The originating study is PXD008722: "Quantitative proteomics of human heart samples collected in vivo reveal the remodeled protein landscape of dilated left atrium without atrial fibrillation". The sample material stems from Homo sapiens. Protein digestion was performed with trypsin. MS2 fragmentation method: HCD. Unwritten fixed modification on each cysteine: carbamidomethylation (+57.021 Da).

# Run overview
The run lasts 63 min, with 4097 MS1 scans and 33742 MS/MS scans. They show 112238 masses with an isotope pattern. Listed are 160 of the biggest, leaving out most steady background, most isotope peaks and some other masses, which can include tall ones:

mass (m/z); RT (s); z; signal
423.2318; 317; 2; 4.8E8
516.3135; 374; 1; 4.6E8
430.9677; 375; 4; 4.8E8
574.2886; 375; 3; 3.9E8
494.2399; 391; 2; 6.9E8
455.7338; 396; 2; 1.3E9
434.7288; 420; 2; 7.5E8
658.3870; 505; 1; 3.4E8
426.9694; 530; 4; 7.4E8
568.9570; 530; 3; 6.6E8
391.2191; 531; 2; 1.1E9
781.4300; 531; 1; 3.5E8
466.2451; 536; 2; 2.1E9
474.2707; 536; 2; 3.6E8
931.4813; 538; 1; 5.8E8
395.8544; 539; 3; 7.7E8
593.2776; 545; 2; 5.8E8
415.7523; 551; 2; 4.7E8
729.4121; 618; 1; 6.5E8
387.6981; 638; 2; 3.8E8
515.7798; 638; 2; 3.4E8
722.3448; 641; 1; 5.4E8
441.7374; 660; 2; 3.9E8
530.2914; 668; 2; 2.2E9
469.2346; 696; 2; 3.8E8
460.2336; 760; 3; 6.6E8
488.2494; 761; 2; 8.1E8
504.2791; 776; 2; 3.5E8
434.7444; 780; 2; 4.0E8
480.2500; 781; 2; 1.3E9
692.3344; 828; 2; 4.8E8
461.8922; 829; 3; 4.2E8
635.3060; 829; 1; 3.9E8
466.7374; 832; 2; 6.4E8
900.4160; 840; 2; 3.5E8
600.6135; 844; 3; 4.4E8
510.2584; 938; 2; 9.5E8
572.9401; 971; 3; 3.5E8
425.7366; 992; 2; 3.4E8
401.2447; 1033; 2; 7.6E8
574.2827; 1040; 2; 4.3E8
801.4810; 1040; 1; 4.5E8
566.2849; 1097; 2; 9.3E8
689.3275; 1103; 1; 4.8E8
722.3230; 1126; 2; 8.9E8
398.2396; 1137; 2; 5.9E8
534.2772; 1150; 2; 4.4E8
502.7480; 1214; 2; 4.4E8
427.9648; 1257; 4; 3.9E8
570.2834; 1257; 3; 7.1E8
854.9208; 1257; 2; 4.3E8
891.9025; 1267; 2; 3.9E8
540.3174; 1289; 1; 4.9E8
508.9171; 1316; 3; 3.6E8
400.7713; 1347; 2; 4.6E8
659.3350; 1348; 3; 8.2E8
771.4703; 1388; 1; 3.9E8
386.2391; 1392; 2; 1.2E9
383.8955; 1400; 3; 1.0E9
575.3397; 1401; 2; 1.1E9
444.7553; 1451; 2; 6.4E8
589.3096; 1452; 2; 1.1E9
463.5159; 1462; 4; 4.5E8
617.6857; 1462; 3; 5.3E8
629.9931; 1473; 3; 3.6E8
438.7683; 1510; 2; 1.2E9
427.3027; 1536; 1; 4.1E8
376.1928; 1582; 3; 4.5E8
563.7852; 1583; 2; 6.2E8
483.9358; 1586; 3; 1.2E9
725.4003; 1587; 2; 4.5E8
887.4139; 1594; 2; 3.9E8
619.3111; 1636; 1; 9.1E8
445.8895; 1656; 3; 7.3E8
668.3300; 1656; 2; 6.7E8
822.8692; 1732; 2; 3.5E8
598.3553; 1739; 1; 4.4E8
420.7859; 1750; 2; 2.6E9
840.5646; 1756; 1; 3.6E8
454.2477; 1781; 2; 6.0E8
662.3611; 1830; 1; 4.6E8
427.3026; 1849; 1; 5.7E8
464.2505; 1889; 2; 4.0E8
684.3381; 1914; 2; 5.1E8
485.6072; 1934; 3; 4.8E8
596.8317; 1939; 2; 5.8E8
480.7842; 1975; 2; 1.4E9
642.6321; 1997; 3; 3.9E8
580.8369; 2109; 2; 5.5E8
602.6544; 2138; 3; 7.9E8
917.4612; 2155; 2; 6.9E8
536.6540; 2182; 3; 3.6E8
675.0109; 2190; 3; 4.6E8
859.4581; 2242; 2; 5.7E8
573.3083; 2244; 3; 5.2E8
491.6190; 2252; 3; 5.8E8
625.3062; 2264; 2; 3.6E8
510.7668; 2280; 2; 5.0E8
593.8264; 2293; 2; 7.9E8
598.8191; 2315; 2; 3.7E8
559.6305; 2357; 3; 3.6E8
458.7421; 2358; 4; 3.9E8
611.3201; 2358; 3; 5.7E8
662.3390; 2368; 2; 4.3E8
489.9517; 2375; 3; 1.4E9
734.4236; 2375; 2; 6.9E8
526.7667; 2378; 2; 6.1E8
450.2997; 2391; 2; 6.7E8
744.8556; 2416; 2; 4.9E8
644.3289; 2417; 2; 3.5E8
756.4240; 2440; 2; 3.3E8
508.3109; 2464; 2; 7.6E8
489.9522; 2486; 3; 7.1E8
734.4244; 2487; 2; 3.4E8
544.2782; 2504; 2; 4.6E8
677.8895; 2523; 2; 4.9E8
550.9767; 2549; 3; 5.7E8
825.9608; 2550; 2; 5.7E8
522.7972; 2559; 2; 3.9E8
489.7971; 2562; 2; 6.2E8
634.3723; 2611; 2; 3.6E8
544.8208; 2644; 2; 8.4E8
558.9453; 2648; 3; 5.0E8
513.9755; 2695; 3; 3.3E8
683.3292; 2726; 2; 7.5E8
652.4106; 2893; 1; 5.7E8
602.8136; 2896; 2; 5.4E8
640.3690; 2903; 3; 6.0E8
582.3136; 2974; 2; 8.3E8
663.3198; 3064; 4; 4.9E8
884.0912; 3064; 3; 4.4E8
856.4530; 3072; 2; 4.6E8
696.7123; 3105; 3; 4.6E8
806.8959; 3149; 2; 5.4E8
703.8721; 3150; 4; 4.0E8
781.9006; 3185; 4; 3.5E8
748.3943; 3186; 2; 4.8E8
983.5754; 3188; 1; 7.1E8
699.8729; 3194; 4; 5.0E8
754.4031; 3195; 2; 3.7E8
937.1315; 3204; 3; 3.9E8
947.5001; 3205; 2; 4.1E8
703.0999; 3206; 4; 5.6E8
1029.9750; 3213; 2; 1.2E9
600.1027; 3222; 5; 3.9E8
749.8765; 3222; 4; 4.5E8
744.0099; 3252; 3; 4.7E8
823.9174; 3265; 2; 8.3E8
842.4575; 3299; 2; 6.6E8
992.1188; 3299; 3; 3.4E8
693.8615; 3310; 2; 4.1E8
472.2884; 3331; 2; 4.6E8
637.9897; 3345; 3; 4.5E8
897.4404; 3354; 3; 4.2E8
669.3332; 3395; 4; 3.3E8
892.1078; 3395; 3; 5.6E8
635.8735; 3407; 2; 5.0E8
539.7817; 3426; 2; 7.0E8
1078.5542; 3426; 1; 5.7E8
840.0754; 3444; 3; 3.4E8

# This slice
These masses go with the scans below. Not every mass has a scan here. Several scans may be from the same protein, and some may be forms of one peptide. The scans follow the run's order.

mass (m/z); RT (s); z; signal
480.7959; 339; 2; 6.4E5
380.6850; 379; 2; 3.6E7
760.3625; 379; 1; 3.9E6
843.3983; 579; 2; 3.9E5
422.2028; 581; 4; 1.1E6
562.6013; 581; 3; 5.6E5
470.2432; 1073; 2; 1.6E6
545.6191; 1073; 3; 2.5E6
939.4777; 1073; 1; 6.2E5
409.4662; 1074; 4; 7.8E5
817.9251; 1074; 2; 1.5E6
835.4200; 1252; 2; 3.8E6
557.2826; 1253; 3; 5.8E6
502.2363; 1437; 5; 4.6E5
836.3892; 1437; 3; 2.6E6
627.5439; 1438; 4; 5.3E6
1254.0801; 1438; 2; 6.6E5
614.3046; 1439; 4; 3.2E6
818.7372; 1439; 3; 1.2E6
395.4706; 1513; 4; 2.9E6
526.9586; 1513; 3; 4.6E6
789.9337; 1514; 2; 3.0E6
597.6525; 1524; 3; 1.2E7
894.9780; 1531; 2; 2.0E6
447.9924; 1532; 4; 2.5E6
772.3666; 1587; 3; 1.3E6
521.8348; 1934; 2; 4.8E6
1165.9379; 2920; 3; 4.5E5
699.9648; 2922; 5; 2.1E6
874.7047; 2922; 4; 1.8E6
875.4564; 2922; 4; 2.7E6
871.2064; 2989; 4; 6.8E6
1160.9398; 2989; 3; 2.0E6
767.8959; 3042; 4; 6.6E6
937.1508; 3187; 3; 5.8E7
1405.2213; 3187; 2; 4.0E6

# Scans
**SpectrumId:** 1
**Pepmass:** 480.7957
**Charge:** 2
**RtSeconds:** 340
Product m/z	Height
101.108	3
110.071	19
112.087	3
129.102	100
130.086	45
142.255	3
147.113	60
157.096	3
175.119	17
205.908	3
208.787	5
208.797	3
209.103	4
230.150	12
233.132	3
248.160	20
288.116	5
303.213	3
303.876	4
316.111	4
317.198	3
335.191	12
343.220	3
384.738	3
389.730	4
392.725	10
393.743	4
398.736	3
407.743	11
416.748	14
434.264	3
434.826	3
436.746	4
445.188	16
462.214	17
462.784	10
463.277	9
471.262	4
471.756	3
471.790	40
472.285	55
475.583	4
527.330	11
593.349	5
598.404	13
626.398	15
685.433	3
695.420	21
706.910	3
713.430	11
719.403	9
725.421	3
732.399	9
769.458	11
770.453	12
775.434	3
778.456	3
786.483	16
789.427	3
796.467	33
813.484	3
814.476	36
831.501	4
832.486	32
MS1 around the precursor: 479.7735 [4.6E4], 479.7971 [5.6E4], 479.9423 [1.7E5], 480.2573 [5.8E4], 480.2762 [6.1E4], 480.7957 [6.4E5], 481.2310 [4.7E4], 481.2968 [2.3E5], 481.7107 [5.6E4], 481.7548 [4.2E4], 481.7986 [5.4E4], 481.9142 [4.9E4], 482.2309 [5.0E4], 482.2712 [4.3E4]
Peptide matches: {"KLREVSTK": "high"}
Annotated peaks:
y1	147.113
y2	248.160
y3	335.191
y4	434.264
y6	719.403
y7	832.486
y7^2+	416.748
b4	527.330
b5	626.398
b6	713.430
b7	814.476
b7^2+	407.743
y1-H2O	129.102
y1-NH3	130.086
y2-H2O	230.150
b6-H2O	695.420
b7-H2O	796.467
b7-H2O^2+	398.736
a1	101.108
a5	598.404
a6	685.433
a7	786.483
parent-H2O^2+	471.790
parent-NH3^2+	472.285
R-NH3 immonium	112.087

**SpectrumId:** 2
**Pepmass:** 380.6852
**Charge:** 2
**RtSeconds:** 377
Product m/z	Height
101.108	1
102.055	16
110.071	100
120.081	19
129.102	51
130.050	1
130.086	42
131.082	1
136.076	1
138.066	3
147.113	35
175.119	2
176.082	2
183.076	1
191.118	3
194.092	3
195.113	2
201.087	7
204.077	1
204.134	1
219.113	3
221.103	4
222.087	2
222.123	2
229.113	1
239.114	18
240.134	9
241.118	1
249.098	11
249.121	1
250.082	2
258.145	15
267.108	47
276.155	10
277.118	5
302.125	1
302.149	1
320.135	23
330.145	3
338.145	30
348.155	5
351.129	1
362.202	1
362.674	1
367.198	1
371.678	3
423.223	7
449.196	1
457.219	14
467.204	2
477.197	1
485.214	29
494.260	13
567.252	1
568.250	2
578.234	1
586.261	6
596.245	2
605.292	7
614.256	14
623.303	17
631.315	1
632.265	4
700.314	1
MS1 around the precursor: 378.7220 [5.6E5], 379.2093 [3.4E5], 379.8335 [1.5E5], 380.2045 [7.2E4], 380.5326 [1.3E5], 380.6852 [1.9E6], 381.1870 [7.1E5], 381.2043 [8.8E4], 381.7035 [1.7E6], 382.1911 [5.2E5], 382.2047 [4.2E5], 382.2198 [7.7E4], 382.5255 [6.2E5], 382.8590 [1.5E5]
Peptide matches: {"EHAFVAS": "fairly high"}
Annotated peaks:
y3	276.155
y4	423.223
y5	494.260
y6	631.315
b2	267.108
b3	338.145
b4	485.214
y3-H2O	258.145
b2-H2O	249.098
b3-H2O	320.135
b4-H2O	467.204
a1	102.055
a2	239.114
a4	457.219
parent-H2O^2+	371.678
int(AF-CO)	191.118
int(AF)	219.113
H immonium	110.071
F immonium	120.081

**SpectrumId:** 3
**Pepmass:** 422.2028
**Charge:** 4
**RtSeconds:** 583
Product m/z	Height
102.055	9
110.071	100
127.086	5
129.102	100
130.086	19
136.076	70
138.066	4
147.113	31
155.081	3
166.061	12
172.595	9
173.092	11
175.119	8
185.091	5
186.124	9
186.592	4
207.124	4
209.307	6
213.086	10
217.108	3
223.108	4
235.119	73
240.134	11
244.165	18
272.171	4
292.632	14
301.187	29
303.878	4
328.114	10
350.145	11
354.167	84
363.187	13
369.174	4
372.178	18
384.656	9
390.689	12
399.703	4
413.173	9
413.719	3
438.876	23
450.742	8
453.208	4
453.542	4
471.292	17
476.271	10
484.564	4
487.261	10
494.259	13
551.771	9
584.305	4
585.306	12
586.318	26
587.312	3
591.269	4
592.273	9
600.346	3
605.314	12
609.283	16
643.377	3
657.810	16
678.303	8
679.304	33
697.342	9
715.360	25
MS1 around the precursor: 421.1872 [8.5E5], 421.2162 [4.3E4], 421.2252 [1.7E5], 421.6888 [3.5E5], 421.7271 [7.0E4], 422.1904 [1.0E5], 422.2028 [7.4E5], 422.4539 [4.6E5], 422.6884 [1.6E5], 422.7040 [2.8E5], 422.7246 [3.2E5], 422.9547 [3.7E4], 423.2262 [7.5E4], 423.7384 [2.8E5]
Peptide matches: {"HPHPDDSGKEDGLGPK": "high"}
Annotated peaks:
y1	147.113
y2	244.165
y3	301.187
y5	471.292
y6	586.318
y7	715.360
y9^2+	450.742
y10^2+	494.259
y11^2+	551.771
y12^2+	609.283
y13^2+	657.810
y13^3+	438.876
y14^3+	484.564
b2	235.119
b3	372.178
b3^2+	186.592
b5^2+	292.632
b6^2+	350.145
y1-H2O	129.102
y1-NH3	130.086
y8-NH3^2+	413.719
b2-H2O	217.108
b3-H2O	354.167
b7-H2O^2+	384.656
a2	207.124
int(GP-CO)	127.086
int(GP)	155.081
int(PD-CO)	185.091
int(GK)	186.124
int(PD)	213.086
int(PDD)	328.114
E immonium	102.055
H immonium	110.071

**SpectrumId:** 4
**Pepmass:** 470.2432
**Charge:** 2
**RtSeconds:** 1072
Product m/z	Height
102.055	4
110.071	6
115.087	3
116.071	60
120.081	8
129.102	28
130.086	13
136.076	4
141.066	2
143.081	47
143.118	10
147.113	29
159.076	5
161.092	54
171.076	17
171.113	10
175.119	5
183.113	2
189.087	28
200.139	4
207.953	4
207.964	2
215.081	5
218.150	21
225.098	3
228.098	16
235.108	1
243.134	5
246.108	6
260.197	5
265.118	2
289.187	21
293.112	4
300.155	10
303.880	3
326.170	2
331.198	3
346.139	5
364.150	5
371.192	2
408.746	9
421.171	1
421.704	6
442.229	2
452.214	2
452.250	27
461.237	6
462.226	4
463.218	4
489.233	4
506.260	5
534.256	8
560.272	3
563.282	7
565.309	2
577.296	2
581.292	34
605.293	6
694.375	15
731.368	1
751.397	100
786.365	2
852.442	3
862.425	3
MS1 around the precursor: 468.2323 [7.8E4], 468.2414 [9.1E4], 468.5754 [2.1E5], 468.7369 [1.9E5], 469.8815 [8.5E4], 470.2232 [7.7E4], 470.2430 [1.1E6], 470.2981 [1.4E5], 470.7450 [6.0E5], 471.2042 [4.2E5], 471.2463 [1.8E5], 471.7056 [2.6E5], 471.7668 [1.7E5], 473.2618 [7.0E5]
Peptide matches: {"STGLEYAAK": "high"}
Annotated peaks:
y1	147.113
y2	218.150
y3	289.187
y4	452.250
y5	581.292
y6	694.375
y7	751.397
y8	852.442
b2	189.087
b3	246.108
y1-H2O	129.102
y1-NH3	130.086
y2-H2O	200.139
y5-H2O	563.282
b2-H2O	171.076
b3-H2O	228.098
a2	161.092
parent-H2O^2+	461.237
int(AA-CO)	115.087
int(TG-H2O)	141.066
int(AA)	143.081
int(GL-CO)	143.118
int(TG)	159.076
int(GL)	171.113
int(YA)	235.108
int(LE)	243.134
int(EY-CO)	265.118
int(EY)	293.112
int(GLE)	300.155
int(EYA-H2O)	346.139
int(EYA)	364.150
int(GLEY)	463.218
E immonium	102.055
Y immonium	136.076

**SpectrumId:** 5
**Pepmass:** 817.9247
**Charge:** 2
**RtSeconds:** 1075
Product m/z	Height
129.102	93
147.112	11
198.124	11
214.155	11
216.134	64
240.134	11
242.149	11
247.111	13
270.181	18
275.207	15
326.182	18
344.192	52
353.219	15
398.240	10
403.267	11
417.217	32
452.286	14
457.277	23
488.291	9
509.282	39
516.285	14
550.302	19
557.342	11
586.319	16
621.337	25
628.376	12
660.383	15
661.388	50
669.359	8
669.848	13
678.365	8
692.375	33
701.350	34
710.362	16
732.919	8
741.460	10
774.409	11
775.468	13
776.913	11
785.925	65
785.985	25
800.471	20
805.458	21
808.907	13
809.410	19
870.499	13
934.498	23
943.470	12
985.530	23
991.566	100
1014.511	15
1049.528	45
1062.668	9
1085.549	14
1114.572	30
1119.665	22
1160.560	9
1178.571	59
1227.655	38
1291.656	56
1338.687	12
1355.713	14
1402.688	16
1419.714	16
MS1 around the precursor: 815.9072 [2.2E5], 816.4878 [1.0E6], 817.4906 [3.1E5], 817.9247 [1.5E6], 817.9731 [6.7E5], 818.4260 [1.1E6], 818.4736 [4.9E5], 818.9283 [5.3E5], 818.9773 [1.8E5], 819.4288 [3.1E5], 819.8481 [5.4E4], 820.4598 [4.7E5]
Peptide matches: {"SKQLEDELAAM(ox)QKK": "high"}
Annotated peaks:
y1	147.112
y2	275.207
y3	403.267
y4	550.302
y5	621.337
y6	692.375
y7	805.458
y8	934.498
y9	1049.528
y10	1178.571
y11	1291.656
y12	1419.714
y12^2+	710.362
y13^2+	774.409
b2	216.134
b3	344.192
b4	457.277
b5	586.319
b6	701.350
b8	943.470
b9	1014.511
b10	1085.549
y1-H2O	129.102
y5-CH4SO	557.342
y6-CH4SO	628.376
y7-CH4SO	741.460
y8-CH4SO	870.499
y9-CH4SO	985.530
y10-CH4SO	1114.572
y10-H2O	1160.560
y11-CH4SO	1227.655
y12-CH4SO	1355.713
y12-NH3	1402.688
y12-CH4SO^2+	678.365
b2-H2O	198.124
b3-H2O	326.182
parent-CH4SO^2+	785.925
parent-NH3^2+	809.410
int(QL-CO)	214.155
int(QL)	242.149

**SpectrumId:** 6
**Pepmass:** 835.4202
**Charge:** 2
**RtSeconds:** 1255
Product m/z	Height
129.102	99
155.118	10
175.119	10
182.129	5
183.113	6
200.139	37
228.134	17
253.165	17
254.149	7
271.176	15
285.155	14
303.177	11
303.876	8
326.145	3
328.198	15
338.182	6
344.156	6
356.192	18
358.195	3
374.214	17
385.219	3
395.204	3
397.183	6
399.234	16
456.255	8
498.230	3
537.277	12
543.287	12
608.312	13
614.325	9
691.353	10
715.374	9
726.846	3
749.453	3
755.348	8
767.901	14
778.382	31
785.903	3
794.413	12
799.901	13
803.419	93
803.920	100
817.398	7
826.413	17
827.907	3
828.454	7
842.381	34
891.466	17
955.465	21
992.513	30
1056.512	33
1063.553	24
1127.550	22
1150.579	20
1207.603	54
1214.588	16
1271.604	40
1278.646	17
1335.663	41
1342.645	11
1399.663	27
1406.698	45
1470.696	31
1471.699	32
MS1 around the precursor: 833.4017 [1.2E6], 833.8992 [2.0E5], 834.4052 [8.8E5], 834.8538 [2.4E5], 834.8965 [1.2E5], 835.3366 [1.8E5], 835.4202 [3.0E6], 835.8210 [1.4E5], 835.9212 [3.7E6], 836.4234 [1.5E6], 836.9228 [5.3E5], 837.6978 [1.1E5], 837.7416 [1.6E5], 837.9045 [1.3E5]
Peptide matches: {"AKAGAGSATLSM(ox)AYAGAR": "high"}
Annotated peaks:
y1	175.119
y3	303.177
y4	374.214
y5	537.277
y6	608.312
y7	755.348
y8	842.381
y9	955.465
y10	1056.512
y11	1127.550
y12	1214.588
y13	1271.604
y14	1342.645
y15	1399.663
y16	1470.696
y17^2+	799.901
b2	200.139
b3	271.176
b4	328.198
b5	399.234
b6	456.255
b7	543.287
b8	614.325
b9	715.374
b10	828.454
y7-CH4SO	691.353
y8-CH4SO	778.382
y9-CH4SO	891.466
y10-CH4SO	992.513
y11-CH4SO	1063.553
y12-CH4SO	1150.579
y13-CH4SO	1207.603
y14-CH4SO	1278.646
y15-CH4SO	1335.663
y16-CH4SO	1406.698
y16-H2O^2+	726.846
y17-CH4SO^2+	767.901
b2-H2O	182.129
b2-NH3	183.113
b3-H2O	253.165
b3-NH3	254.149
parent-CH4SO^2+	803.419
parent-H2O^2+	826.413
parent-CH4SO^2+ M+1	803.920
y16 M+1	1471.699

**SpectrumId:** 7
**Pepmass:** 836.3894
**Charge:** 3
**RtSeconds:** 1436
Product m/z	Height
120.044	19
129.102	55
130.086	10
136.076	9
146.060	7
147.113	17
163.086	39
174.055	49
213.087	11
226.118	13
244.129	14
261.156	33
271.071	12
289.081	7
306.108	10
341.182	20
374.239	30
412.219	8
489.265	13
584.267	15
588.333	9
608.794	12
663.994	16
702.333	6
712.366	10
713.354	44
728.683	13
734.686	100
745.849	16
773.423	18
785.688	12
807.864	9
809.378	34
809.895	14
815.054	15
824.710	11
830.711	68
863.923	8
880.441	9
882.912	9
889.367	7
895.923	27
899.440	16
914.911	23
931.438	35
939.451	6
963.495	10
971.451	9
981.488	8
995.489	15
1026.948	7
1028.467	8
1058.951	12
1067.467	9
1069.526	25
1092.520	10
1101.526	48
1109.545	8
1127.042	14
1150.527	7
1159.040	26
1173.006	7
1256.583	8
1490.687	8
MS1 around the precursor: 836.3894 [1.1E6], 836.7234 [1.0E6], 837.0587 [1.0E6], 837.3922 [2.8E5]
Peptide matches: {"W(kyn)DPDKAGDKPHM(ox)QTYEVDLNK": "fairly high"}
Annotated peaks:
y1	147.113
y2	261.156
y3	374.239
y4	489.265
y5	588.333
y7	880.441
y8	981.488
y9	1109.545
y10	1256.583
y12	1490.687
y12^2+	745.849
y13^2+	809.895
y15^2+	895.923
y16^2+	931.438
y17^2+	995.489
y18^3+	702.333
y19^2+	1101.526
y19^3+	734.686
y20^2+	1159.040
b2	306.108
b8	889.367
b18^2+	1067.467
y1-H2O	129.102
y1-NH3	130.086
y2-NH3	244.129
y9-NH3	1092.520
y15-CH4SO^2+	863.923
y16-CH4SO^2+	899.440
y19-CH4SO^2+	1069.526
y20-CH4SO^2+	1127.042
y20-NH3^2+	1150.527
b18-NH3^2+	1058.951
a1	163.086
parent-CH4SO^3+	815.054
parent-NH3^3+	830.711
int(DP)	213.087
int(PDK)	341.182
int(PDKA)	412.219
int(PDKAGD)	584.267
Y immonium	136.076

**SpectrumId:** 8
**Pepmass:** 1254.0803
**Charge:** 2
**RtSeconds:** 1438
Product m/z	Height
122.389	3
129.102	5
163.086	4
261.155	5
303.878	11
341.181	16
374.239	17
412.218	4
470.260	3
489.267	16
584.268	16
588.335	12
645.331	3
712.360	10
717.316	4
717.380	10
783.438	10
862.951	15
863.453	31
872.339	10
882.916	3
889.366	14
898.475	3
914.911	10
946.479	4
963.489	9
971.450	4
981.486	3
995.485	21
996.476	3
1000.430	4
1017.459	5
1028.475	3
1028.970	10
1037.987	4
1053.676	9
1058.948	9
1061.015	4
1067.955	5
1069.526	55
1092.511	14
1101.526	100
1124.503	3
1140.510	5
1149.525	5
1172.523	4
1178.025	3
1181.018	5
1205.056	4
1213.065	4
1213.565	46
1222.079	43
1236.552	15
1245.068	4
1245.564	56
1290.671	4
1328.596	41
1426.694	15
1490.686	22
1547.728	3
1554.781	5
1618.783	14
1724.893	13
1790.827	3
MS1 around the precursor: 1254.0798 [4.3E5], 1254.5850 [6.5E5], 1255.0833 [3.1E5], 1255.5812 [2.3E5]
The same neutral mass as scan 7, in a different charge state and at about the same time. Recurring here: that scan's y2, y3, y4, y5, y8, y12, y17^2+ and y19^2+.
Peptide matches: {"W(kyn)DPDKAGDKPHM(ox)QTYEVDLNK": "fairly high"}
Annotated peaks:
y2	261.155
y3	374.239
y4	489.267
y5	588.335
y6	717.380
y8	981.486
y12	1490.686
y13	1618.783
y15	1790.827
y17^2+	995.485
y19^2+	1101.526
b6	717.316
b8	889.366
b9	1017.459
b20^2+	1181.018
y1-H2O	129.102
y9-NH3	1092.511
y12-CH4SO	1426.694
y13-CH4SO	1554.781
y17-CH4SO^2+	963.489
y19-CH4SO^2+	1069.526
b8-NH3	872.339
b9-NH3	1000.430
b18-NH3^2+	1058.948
a1	163.086
parent-CH4SO^2+	1222.079
parent-H2O^2+	1245.068
parent-NH3^2+	1245.564
int(PDK)	341.181
int(PDKA)	412.218
int(PDKAGD)	584.268

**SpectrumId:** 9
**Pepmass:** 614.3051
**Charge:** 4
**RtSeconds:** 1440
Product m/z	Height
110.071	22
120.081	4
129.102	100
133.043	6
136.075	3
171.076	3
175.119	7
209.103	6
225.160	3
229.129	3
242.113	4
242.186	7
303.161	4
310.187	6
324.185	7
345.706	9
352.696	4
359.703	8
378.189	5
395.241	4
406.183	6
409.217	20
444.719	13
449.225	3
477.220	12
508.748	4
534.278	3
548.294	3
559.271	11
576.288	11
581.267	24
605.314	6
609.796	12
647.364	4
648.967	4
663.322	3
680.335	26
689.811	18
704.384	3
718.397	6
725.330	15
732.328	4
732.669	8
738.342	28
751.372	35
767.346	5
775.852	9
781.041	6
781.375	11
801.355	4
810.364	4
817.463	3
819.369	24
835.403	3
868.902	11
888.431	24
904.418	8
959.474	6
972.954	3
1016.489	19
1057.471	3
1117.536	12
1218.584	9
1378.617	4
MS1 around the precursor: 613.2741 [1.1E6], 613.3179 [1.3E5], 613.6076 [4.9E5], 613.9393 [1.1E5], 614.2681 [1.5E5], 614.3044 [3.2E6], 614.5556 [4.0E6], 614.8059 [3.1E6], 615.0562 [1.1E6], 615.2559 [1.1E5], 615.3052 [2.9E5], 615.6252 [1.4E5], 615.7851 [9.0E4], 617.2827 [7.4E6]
Peptide matches: {"LKGPNHAVSTACTTGAHAVGDSFR": "high"}
Annotated peaks:
y1	175.119
y3	409.217
y5	581.267
y6	680.335
y7	751.372
y8	888.431
y8^2+	444.719
y9	959.474
y10	1016.489
y10^2+	508.748
y11	1117.536
y11^2+	559.271
y12	1218.584
y12^2+	609.796
y13	1378.617
y13^2+	689.811
y14^2+	725.330
y15^2+	775.852
y16^2+	819.369
y17^2+	868.902
y18^2+	904.418
y19^2+	972.954
y19^3+	648.967
y22^3+	738.342
y23^3+	781.041
b2	242.186
b6	647.364
b6^2+	324.185
b7	718.397
b7^2+	359.703
b8	817.463
y15-NH3^2+	767.346
y16-H2O^2+	810.364
b2-NH3	225.160
int(HA)	209.103
int(GPNH)	406.183
H immonium	110.071
F immonium	120.081
C(cam) immonium	133.043
y23^3+ M+1	781.375

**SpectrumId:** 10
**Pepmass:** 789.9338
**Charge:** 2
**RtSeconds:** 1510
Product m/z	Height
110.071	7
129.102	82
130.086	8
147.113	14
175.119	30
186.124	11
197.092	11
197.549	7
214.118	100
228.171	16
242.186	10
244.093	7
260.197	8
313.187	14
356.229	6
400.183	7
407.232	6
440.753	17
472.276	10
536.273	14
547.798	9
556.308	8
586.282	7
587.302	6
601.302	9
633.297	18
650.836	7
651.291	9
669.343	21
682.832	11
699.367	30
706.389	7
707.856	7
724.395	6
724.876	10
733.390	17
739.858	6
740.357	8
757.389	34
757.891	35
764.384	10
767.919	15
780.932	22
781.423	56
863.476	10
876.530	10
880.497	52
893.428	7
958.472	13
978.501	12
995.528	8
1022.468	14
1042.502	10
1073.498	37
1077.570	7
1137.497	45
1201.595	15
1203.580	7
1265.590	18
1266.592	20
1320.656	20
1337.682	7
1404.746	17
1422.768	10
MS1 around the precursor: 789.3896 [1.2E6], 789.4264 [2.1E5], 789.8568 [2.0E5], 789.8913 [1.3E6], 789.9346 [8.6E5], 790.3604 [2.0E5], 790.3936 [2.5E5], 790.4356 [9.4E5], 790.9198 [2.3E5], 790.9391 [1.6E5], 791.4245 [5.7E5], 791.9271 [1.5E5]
Peptide matches: {"IKNEVDSTLTFRR": "high"}
Annotated peaks:
y1	175.119
y7	880.497
y7^2+	440.753
y8	995.528
y9^2+	547.798
y11	1337.682
y11^2+	669.343
y12^2+	733.390
b2	242.186
b3	356.229
b6	699.367
b12	1404.746
y7-NH3	863.476
y8-NH3	978.501
y9-NH3	1077.570
y11-NH3	1320.656
y12-NH3^2+	724.876
parent-H2O^2+	780.932
parent-NH3^2+	781.423

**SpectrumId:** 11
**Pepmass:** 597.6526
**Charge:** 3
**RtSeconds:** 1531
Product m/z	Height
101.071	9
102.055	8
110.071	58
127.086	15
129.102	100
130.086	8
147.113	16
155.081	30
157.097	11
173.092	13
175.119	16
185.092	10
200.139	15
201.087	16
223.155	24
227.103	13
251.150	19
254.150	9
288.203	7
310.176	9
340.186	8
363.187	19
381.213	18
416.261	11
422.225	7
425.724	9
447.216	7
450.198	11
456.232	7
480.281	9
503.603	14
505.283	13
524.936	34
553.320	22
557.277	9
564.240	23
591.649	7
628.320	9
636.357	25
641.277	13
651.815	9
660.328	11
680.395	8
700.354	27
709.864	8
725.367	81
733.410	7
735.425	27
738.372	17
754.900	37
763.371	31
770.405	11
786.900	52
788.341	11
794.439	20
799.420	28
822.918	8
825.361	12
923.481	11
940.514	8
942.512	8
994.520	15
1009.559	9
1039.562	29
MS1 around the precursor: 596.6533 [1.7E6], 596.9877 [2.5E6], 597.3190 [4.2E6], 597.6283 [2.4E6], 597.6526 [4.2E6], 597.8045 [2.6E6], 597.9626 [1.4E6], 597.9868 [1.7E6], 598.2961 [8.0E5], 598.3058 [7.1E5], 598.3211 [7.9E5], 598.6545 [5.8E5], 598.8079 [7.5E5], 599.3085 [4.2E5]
Peptide matches: {"HLFKDHAYALAVSSTK as its M+3 isotope": "very low", "HRSLSPVPRNAEHYK": "very low"}
Different peptides fit this precursor.
Annotated peaks for the first candidate:
y1	147.113
y4	422.225
b2	251.150
y1-H2O	129.102
y1-NH3	130.086
a2	223.155
H immonium	110.071

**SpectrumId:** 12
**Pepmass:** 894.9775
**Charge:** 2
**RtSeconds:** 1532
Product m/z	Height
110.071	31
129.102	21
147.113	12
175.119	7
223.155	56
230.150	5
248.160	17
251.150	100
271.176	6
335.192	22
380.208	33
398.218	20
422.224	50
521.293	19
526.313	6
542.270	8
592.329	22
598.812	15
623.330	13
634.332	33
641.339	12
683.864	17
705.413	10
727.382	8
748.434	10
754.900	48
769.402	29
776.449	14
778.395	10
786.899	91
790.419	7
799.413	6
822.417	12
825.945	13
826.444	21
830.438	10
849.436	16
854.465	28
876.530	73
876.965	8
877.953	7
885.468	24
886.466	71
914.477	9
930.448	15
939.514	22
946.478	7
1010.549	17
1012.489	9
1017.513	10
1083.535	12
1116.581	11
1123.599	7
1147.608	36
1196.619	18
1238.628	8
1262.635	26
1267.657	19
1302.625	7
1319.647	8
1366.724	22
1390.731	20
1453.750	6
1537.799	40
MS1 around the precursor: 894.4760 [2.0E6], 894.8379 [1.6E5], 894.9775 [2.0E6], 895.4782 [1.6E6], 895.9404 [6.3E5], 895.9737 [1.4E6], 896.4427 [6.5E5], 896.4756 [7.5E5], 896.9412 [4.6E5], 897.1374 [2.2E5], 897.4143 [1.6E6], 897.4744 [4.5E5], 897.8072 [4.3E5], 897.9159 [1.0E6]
Peptide matches: {"HLFKDHAYALAVSSTK as its M+1 isotope": "high"}
Annotated peaks:
y1	147.113
y2	248.160
y3	335.192
y4	422.224
y5	521.293
y6	592.329
y7	705.413
y8	776.449
y9	939.514
y10	1010.549
y11	1147.608
y12	1262.635
y13	1390.731
y14	1537.799
y14^2+	769.402
y15^2+	825.945
b2	251.150
b3	398.218
b4	526.313
b5	641.339
b6	778.395
b7	849.436
b8	1012.489
b9	1083.535
b9^2+	542.270
b10	1196.619
b10^2+	598.812
b11	1267.657
b11^2+	634.332
b12	1366.724
b12^2+	683.864
b13	1453.750
b13^2+	727.382
y1-H2O	129.102
y2-H2O	230.150
b3-H2O	380.208
b5-H2O	623.330
a2	223.155
parent-H2O^2+	885.468
H immonium	110.071
y15^2+ M+1	826.444

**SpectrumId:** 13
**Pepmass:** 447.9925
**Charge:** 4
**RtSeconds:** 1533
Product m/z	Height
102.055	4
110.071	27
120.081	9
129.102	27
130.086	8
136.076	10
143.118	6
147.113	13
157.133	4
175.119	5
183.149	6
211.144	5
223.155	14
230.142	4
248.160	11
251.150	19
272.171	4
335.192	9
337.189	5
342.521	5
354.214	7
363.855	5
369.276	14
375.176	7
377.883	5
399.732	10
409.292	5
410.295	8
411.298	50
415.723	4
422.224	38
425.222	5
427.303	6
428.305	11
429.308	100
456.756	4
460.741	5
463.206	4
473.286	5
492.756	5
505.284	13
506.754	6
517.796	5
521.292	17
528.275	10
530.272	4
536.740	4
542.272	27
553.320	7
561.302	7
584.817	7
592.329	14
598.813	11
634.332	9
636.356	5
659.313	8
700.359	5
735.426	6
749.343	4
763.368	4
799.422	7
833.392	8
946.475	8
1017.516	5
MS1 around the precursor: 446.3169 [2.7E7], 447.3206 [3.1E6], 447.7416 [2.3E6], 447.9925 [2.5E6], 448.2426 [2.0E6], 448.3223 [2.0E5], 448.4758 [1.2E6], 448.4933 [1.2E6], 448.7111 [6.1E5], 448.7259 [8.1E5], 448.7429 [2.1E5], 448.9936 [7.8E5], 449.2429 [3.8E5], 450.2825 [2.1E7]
Peptide matches: {"HLFKDHAYALAVSSTK as its M+1 isotope": "high"}
Annotated peaks:
y1	147.113
y2	248.160
y3	335.192
y4	422.224
y5	521.292
y6	592.329
b2	251.150
b7^2+	425.222
b8^2+	506.754
b9^2+	542.272
b10^2+	598.813
b11^2+	634.332
y1-H2O	129.102
y1-NH3	130.086
a2	223.155
H immonium	110.071
F immonium	120.081
Y immonium	136.076

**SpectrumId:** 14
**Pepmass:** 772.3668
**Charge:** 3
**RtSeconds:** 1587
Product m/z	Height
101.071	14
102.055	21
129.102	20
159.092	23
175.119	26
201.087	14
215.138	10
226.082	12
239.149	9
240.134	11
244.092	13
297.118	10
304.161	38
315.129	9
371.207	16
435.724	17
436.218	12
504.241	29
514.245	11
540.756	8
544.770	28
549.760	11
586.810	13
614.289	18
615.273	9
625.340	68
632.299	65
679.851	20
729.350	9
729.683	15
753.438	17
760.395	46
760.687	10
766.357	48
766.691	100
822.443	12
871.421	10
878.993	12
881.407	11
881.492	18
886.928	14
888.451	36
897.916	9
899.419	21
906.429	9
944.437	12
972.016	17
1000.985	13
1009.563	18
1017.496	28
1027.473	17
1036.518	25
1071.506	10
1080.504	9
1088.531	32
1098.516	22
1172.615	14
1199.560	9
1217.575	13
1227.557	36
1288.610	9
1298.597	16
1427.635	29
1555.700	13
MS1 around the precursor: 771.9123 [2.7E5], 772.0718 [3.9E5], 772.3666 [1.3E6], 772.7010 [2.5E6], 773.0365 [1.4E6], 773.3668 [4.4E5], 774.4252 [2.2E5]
Peptide matches: {"ENALDRAEQAEAEQKQAEER": "high"}
Annotated peaks:
y1	175.119
y2	304.161
y4	504.241
y5	632.299
y6	760.395
y7	888.451
y8	1017.496
y9	1088.531
y9^2+	544.770
y10	1217.575
y11	1288.610
y15^2+	886.928
y16^2+	944.437
y17^2+	1000.985
y19^3+	729.350
b2	244.092
b3	315.129
b8	899.419
b9	1027.473
b9^2+	514.245
b10	1098.516
b10^2+	549.760
b11	1227.557
b11^2+	614.289
b12	1298.597
b13	1427.635
b14	1555.700
b16^2+	906.429
y5-NH3	615.273
y7-NH3	871.421
y7-H2O^2+	435.724
y7-NH3^2+	436.218
y9-NH3	1071.506
y10-H2O	1199.560
b2-H2O	226.082
b3-H2O	297.118
b8-H2O	881.407
b10-H2O	1080.504
b10-H2O^2+	540.756
b16-NH3^2+	897.916
a1	102.055
parent-H2O^3+	766.357
parent-NH3^3+	766.691
int(AE)	201.087
Q immonium	101.071
y19^3+ M+1	729.683

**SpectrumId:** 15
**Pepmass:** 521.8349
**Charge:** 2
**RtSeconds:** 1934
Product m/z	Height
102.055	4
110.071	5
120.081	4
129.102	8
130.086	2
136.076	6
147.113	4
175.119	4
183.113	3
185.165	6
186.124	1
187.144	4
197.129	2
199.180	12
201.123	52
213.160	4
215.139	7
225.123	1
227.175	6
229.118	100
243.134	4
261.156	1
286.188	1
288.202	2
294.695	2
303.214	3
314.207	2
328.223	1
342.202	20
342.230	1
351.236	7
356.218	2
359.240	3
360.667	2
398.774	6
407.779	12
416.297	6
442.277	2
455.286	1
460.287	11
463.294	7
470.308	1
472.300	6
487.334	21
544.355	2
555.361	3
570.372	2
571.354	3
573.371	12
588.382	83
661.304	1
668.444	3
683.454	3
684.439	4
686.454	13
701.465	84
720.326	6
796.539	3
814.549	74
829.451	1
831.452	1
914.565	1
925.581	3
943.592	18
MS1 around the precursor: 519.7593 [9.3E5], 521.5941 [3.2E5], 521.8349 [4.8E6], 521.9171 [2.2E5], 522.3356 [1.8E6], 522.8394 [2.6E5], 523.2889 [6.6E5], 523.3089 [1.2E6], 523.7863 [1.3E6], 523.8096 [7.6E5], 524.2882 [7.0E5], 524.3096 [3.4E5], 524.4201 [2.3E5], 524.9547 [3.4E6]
Peptide matches: {"VEILTALRK": "high"}
Annotated peaks:
y1	147.113
y2	303.214
y3	416.297
y4	487.334
y5	588.382
y5^2+	294.695
y6	701.465
y6^2+	351.236
y7	814.549
y7^2+	407.779
y8	943.592
y8^2+	472.300
b2	229.118
b3	342.202
b4	455.286
y1-H2O	129.102
y1-NH3	130.086
y2-NH3	286.188
y4-NH3	470.308
y5-H2O	570.372
y5-NH3	571.354
y6-H2O	683.454
y6-NH3	684.439
y6-H2O^2+	342.230
y7-H2O	796.539
y7-H2O^2+	398.774
y8-H2O	925.581
y8-H2O^2+	463.294
a2	201.123
a3	314.207
int(LT-CO)	187.144
int(LT-H2O)	197.129
int(IL-CO)	199.180
int(LT)	215.139
int(EI-H2O)	225.123
int(IL)	227.175
int(EI)	243.134
int(ILT)	328.223
int(EIL)	356.218
int(TALR)	442.277
E immonium	102.055

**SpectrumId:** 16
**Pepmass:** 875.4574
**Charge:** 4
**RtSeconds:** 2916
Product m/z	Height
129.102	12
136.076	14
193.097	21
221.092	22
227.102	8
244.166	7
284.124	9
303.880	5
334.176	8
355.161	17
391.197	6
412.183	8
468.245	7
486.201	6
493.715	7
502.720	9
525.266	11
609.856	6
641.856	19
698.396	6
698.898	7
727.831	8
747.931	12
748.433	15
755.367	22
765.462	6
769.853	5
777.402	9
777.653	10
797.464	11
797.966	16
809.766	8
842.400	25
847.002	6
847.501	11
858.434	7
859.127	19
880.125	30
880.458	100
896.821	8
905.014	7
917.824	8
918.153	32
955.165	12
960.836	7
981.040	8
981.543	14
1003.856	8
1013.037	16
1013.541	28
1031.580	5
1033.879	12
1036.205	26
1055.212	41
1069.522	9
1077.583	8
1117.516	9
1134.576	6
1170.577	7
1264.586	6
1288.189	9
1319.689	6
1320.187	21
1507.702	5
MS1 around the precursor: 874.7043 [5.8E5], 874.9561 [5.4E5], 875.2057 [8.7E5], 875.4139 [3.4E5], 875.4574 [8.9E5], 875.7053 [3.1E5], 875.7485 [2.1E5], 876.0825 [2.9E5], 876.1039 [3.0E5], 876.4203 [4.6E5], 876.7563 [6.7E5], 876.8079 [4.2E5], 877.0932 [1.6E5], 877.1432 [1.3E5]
Peptide matches: {"GYLGPEQLPDCLKGCDVVVIPAGVPRKPGM(ox)TR as its M+3 isotope": "low", "GYLGPEQLPDCLKGCDVVVIPAGVPRKP(ox)GMTR as its M+3 isotope": "very low"}
The site of the modification is ambiguous.
Annotated peaks for the first candidate:
y12^2+	641.856
y13^2+	698.396
y14^2+	747.931
y15^2+	797.464
y16^2+	847.002
y19^2+	1013.037
y24^2+	1319.689
y24^3+	880.125
y25^3+	917.824
b2	221.092
b3	334.176
b4	391.197
b8	858.434
y12-CH4SO^2+	609.856
y15-CH4SO^2+	765.462
y19-CH4SO^2+	981.040
a2	193.097
int(GPE)	284.124
int(PEQ)	355.161
int(GPEQ)	412.183
int(PEQL)	468.245
int(LPDC)	486.201
Y immonium	136.076
y13^2+ M+1	698.898
y14^2+ M+1	748.433
y15^2+ M+1	797.966
y16^2+ M+1	847.501
y24^3+ M+1	880.458
y25^3+ M+1	918.153
y19-CH4SO^2+ M+1	981.543
y19^2+ M+1	1013.541
y24^2+ M+1	1320.187

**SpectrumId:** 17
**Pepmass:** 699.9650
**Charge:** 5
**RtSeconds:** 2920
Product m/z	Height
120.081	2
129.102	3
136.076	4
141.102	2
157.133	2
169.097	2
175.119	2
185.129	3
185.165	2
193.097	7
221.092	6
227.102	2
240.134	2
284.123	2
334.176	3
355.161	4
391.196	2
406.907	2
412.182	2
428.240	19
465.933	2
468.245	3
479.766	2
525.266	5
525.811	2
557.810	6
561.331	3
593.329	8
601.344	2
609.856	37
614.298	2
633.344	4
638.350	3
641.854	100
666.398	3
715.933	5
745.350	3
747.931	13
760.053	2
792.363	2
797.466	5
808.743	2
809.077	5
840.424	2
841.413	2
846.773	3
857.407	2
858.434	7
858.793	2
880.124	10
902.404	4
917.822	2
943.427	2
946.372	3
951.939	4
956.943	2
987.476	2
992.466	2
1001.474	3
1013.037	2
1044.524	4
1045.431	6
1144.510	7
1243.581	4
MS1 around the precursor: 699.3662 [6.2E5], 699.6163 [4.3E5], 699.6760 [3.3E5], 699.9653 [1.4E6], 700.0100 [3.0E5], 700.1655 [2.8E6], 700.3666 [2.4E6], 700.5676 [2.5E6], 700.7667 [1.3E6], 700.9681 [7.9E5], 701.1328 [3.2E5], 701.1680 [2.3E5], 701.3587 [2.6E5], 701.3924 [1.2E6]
Peptide matches: {"GYLGPEQLPDCLKGCDVVVIPAGVPRKPGM(ox)TR": "fairly high"}
Annotated peaks:
y1	175.119
y8^2+	479.766
y10^2+	557.810
y11^2+	593.329
y12^2+	641.854
y12^3+	428.240
y13^3+	465.933
y14^2+	747.931
y15^2+	797.466
y19^2+	1013.037
y24^3+	880.124
y25^3+	917.822
b2	221.092
b3	334.176
b4	391.196
b7	745.350
b8	858.434
b16^2+	902.404
b17^2+	951.939
b18^2+	1001.474
y10-CH4SO^2+	525.811
y11-CH4SO^2+	561.331
y12-CH4SO^2+	609.856
y12-NH3^2+	633.344
y14-CH4SO^2+	715.933
b8-H2O	840.424
b8-NH3	841.413
b17-NH3^2+	943.427
b18-H2O^2+	992.466
a2	193.097
int(PA-CO)	141.102
int(PA)	169.097
int(PE)	227.102
int(GPE)	284.123
int(PEQ)	355.161
int(GPEQ)	412.182
int(PEQL)	468.245
int(PDCLK)	614.298
Y immonium	136.076

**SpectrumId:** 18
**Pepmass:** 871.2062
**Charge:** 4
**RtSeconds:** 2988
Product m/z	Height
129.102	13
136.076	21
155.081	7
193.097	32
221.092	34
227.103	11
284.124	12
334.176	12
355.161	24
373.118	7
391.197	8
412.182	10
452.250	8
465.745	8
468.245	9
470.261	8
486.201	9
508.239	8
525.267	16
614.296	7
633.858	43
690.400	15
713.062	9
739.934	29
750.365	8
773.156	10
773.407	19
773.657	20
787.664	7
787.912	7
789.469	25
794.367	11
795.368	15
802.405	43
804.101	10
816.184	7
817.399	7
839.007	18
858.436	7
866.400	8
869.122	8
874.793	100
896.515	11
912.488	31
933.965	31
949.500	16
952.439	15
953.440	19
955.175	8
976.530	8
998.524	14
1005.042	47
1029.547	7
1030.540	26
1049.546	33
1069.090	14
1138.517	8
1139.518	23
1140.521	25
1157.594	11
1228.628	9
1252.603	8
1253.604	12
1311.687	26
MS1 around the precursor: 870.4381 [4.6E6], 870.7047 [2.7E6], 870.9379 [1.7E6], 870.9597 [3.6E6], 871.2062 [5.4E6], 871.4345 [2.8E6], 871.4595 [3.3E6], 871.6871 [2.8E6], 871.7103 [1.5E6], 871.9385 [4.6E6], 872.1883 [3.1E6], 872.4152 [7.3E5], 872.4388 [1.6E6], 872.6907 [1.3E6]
Peptide matches: {"GYLGPEQLPDCLKGCDVVVIPAGVPRKPGMTR as its M+2 isotope": "high"}
Annotated peaks:
y12^2+	633.858
y13^2+	690.400
y14^2+	739.934
y15^2+	789.469
y16^2+	839.007
y17^2+	896.515
y18^2+	976.530
y19^2+	1005.042
y20^2+	1069.090
y20^3+	713.062
y22^3+	804.101
y24^2+	1311.687
y24^3+	874.793
y25^3+	912.488
y26^3+	955.175
y28^3+	1030.540
y29^3+	1049.546
b2	221.092
b3	334.176
b4	391.197
b8	858.436
a2	193.097
int(GP)	155.081
int(PE)	227.103
int(GPE)	284.124
int(PEQ)	355.161
int(PDC)	373.118
int(GPEQ)	412.182
int(PEQL)	468.245
int(LPDC)	486.201
int(PDCLK)	614.296
Y immonium	136.076

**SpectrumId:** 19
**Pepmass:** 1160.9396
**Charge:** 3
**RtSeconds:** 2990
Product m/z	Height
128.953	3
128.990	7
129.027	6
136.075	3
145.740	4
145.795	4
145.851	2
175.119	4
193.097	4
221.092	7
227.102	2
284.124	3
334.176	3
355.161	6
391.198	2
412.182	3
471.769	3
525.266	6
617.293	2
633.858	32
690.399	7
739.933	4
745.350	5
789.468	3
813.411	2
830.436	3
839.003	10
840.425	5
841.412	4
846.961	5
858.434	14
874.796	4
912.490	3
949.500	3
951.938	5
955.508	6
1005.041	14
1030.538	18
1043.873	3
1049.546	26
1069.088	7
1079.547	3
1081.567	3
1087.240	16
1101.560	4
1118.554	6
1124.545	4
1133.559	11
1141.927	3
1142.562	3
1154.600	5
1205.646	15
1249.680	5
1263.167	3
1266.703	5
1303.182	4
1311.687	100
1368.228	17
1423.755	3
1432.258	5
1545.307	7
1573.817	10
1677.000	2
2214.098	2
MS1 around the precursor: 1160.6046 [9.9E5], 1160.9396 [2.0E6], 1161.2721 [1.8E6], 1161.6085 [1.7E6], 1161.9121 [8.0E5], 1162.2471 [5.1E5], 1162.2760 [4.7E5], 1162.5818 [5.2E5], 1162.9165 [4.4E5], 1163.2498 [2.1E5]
Peptide matches: {"GYLGPEQLPDCLKGCDVVVIPAGVPRKPGMTR as its M+1 isotope": "high"}
Annotated peaks:
y1	175.119
y8^2+	471.769
y12	1266.703
y12^2+	633.858
y13^2+	690.399
y14^2+	739.933
y15^2+	789.468
y16	1677.000
y16^2+	839.003
y19^2+	1005.041
y20^2+	1069.088
y22^2+	1205.646
y23^2+	1263.167
y24^2+	1311.687
y25^2+	1368.228
y26^2+	1432.258
y28^2+	1545.307
y29^2+	1573.817
y29^3+	1049.546
y30^3+	1087.240
b2	221.092
b3	334.176
b4	391.198
b6	617.293
b7	745.350
b8	858.434
b17^2+	951.938
b20	2214.098
y12-NH3	1249.680
y24-NH3^2+	1303.182
y26-NH3^2+	1423.755
b8-H2O	840.425
b8-NH3	841.412
a2	193.097
a8	830.436
parent-H2O^3+	1154.600
int(PE)	227.102
int(GPE)	284.124
int(PEQ)	355.161
int(GPEQ)	412.182
Y immonium	136.075

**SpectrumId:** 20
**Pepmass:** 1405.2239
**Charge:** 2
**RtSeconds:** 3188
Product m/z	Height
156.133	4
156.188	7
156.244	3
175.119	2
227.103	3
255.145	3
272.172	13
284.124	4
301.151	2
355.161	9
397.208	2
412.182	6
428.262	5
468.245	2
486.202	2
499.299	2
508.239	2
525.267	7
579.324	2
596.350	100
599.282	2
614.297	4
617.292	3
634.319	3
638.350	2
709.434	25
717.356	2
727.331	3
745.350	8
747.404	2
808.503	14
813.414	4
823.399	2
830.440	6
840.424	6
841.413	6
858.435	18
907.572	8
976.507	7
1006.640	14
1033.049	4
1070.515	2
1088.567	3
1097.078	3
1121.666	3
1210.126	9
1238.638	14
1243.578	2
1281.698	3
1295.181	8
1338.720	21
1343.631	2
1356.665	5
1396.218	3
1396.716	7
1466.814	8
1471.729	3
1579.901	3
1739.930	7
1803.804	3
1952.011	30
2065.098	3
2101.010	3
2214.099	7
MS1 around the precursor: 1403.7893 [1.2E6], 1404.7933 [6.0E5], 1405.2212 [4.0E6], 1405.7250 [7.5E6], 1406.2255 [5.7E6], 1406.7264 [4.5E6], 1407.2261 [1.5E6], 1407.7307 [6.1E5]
Against scan 17, the neutral mass is about 686.36 Da lighter. The peaks in common include scan 17's b7, b8 and y1.
Peptide matches: {"GYLGPEQLPDCLKGCDVVVIPAGVPR": "high"}
Annotated peaks:
y1	175.119
y2	272.172
y4	428.262
y5	499.299
y6	596.350
y7	709.434
y8	808.503
y9	907.572
y10	1006.640
y11	1121.666
y12	1281.698
y13	1338.720
y14	1466.814
y15	1579.901
y16	1739.930
y18	1952.011
y18^2+	976.507
y19	2065.098
y19^2+	1033.049
y20^2+	1097.078
y22^2+	1210.126
y23^2+	1238.638
y24^2+	1295.181
b6	617.292
b7	745.350
b8	858.435
b10	1070.515
b12	1343.631
b13	1471.729
b16	1803.804
b19	2101.010
b20	2214.099
y2-NH3	255.145
y6-NH3	579.324
y20-NH3^2+	1088.567
b6-H2O	599.282
b8-H2O	840.424
b8-NH3	841.413
a7	717.356
a8	830.440
parent-H2O^2+	1396.218
parent-NH3^2+	1396.716
int(PE)	227.103
int(GPE)	284.124
int(PEQ)	355.161
int(LGPE)	397.208
int(GPEQ)	412.182
int(PEQL)	468.245
int(LPDC)	486.202
int(PDCLK)	614.297

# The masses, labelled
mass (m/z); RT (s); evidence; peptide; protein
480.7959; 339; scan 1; KLREVSTK; UTRN
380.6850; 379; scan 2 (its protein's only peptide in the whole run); EHAFVAS; PLCG1 (rests on one peptide)
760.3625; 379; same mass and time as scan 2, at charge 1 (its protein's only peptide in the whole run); EHAFVAS; PLCG1 (rests on one peptide)
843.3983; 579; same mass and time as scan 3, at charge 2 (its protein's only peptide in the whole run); HPHPDDSGKEDGLGPK; RBM20 (rests on one peptide)
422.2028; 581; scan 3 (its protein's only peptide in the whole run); HPHPDDSGKEDGLGPK; RBM20 (rests on one peptide)
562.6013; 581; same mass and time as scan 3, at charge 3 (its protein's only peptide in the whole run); HPHPDDSGKEDGLGPK; RBM20 (rests on one peptide)
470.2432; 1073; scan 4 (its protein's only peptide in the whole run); STGLEYAAK; DAPK2 (rests on one peptide)
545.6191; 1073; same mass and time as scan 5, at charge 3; SKQLEDELAAM(ox)QKK; TPM3
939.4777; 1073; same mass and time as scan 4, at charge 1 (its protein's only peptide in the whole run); STGLEYAAK; DAPK2 (rests on one peptide)
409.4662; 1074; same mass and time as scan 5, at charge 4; SKQLEDELAAM(ox)QKK; TPM3
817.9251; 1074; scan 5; SKQLEDELAAM(ox)QKK; TPM3
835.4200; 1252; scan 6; AKAGAGSATLSM(ox)AYAGAR; MDH2
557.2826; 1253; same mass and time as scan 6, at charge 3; AKAGAGSATLSM(ox)AYAGAR; MDH2
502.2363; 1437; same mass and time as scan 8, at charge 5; W(kyn)DPDKAGDKPHM(ox)QTYEVDLNK; SDHB
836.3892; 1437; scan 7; W(kyn)DPDKAGDKPHM(ox)QTYEVDLNK; SDHB
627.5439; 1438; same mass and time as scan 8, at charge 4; W(kyn)DPDKAGDKPHM(ox)QTYEVDLNK; SDHB
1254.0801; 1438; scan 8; W(kyn)DPDKAGDKPHM(ox)QTYEVDLNK; SDHB
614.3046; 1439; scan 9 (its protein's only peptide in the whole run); LKGPNHAVSTACTTGAHAVGDSFR; OXSM (rests on one peptide)
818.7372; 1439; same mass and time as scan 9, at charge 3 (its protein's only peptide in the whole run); LKGPNHAVSTACTTGAHAVGDSFR; OXSM (rests on one peptide)
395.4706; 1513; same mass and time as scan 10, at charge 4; IKNEVDSTLTFRR; SDHB
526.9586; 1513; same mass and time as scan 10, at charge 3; IKNEVDSTLTFRR; SDHB
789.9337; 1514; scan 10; IKNEVDSTLTFRR; SDHB
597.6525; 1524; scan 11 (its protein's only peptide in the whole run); HLFKDHAYALAVSSTK as its M+3 isotope (only a guess); OXSM, if the peptide is right (rests on one peptide)
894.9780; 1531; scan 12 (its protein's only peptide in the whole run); HLFKDHAYALAVSSTK as its M+1 isotope; OXSM (rests on one peptide)
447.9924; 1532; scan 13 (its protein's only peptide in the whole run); HLFKDHAYALAVSSTK as its M+1 isotope; OXSM (rests on one peptide)
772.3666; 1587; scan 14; ENALDRAEQAEAEQKQAEER; TPM3
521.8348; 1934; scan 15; VEILTALRK; LZIC
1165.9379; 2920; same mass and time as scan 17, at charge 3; GYLGPEQLPDCLKGCDVVVIPAGVPRKPGM(ox)TR; MDH2
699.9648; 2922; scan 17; GYLGPEQLPDCLKGCDVVVIPAGVPRKPGM(ox)TR; MDH2
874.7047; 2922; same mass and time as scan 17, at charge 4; GYLGPEQLPDCLKGCDVVVIPAGVPRKPGM(ox)TR; MDH2
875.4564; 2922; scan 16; GYLGPEQLPDCLKGCDVVVIPAGVPRKPGM(ox)TR as its M+3 isotope (site uncertain); MDH2
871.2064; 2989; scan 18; GYLGPEQLPDCLKGCDVVVIPAGVPRKPGMTR as its M+2 isotope; MDH2
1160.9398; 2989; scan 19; GYLGPEQLPDCLKGCDVVVIPAGVPRKPGMTR as its M+1 isotope; MDH2
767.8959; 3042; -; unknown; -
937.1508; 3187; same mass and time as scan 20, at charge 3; GYLGPEQLPDCLKGCDVVVIPAGVPR; MDH2
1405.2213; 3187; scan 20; GYLGPEQLPDCLKGCDVVVIPAGVPR; MDH2

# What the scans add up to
- Scans 5 and 14: 2 peptides of Tropomyosin alpha-3 chain (TPM3, P06753). These scans cover residues 17-50 of its 285 residues.
- Scans 6, 16, 17, 18, 19 and 20: 3 peptides of Malate dehydrogenase, mitochondrial (MDH2, P40926). These scans cover residues 79-110 and 240-257 of its 338 residues.
- Scans 7, 8 and 10: 2 peptides of Succinate dehydrogenase [ubiquinone] iron-sulfur subunit, mitochondrial (SDHB, P21912). These scans cover residues 47-67 and 79-91 of its 280 residues.
- Scans 9, 12 and 13: 2 peptides of 3-oxoacyl-[acyl-carrier-protein] synthase, mitochondrial (OXSM, Q9NWU1). These scans cover residues 198-221 and 365-380 of its 459 residues. Scan 11 may belong here too.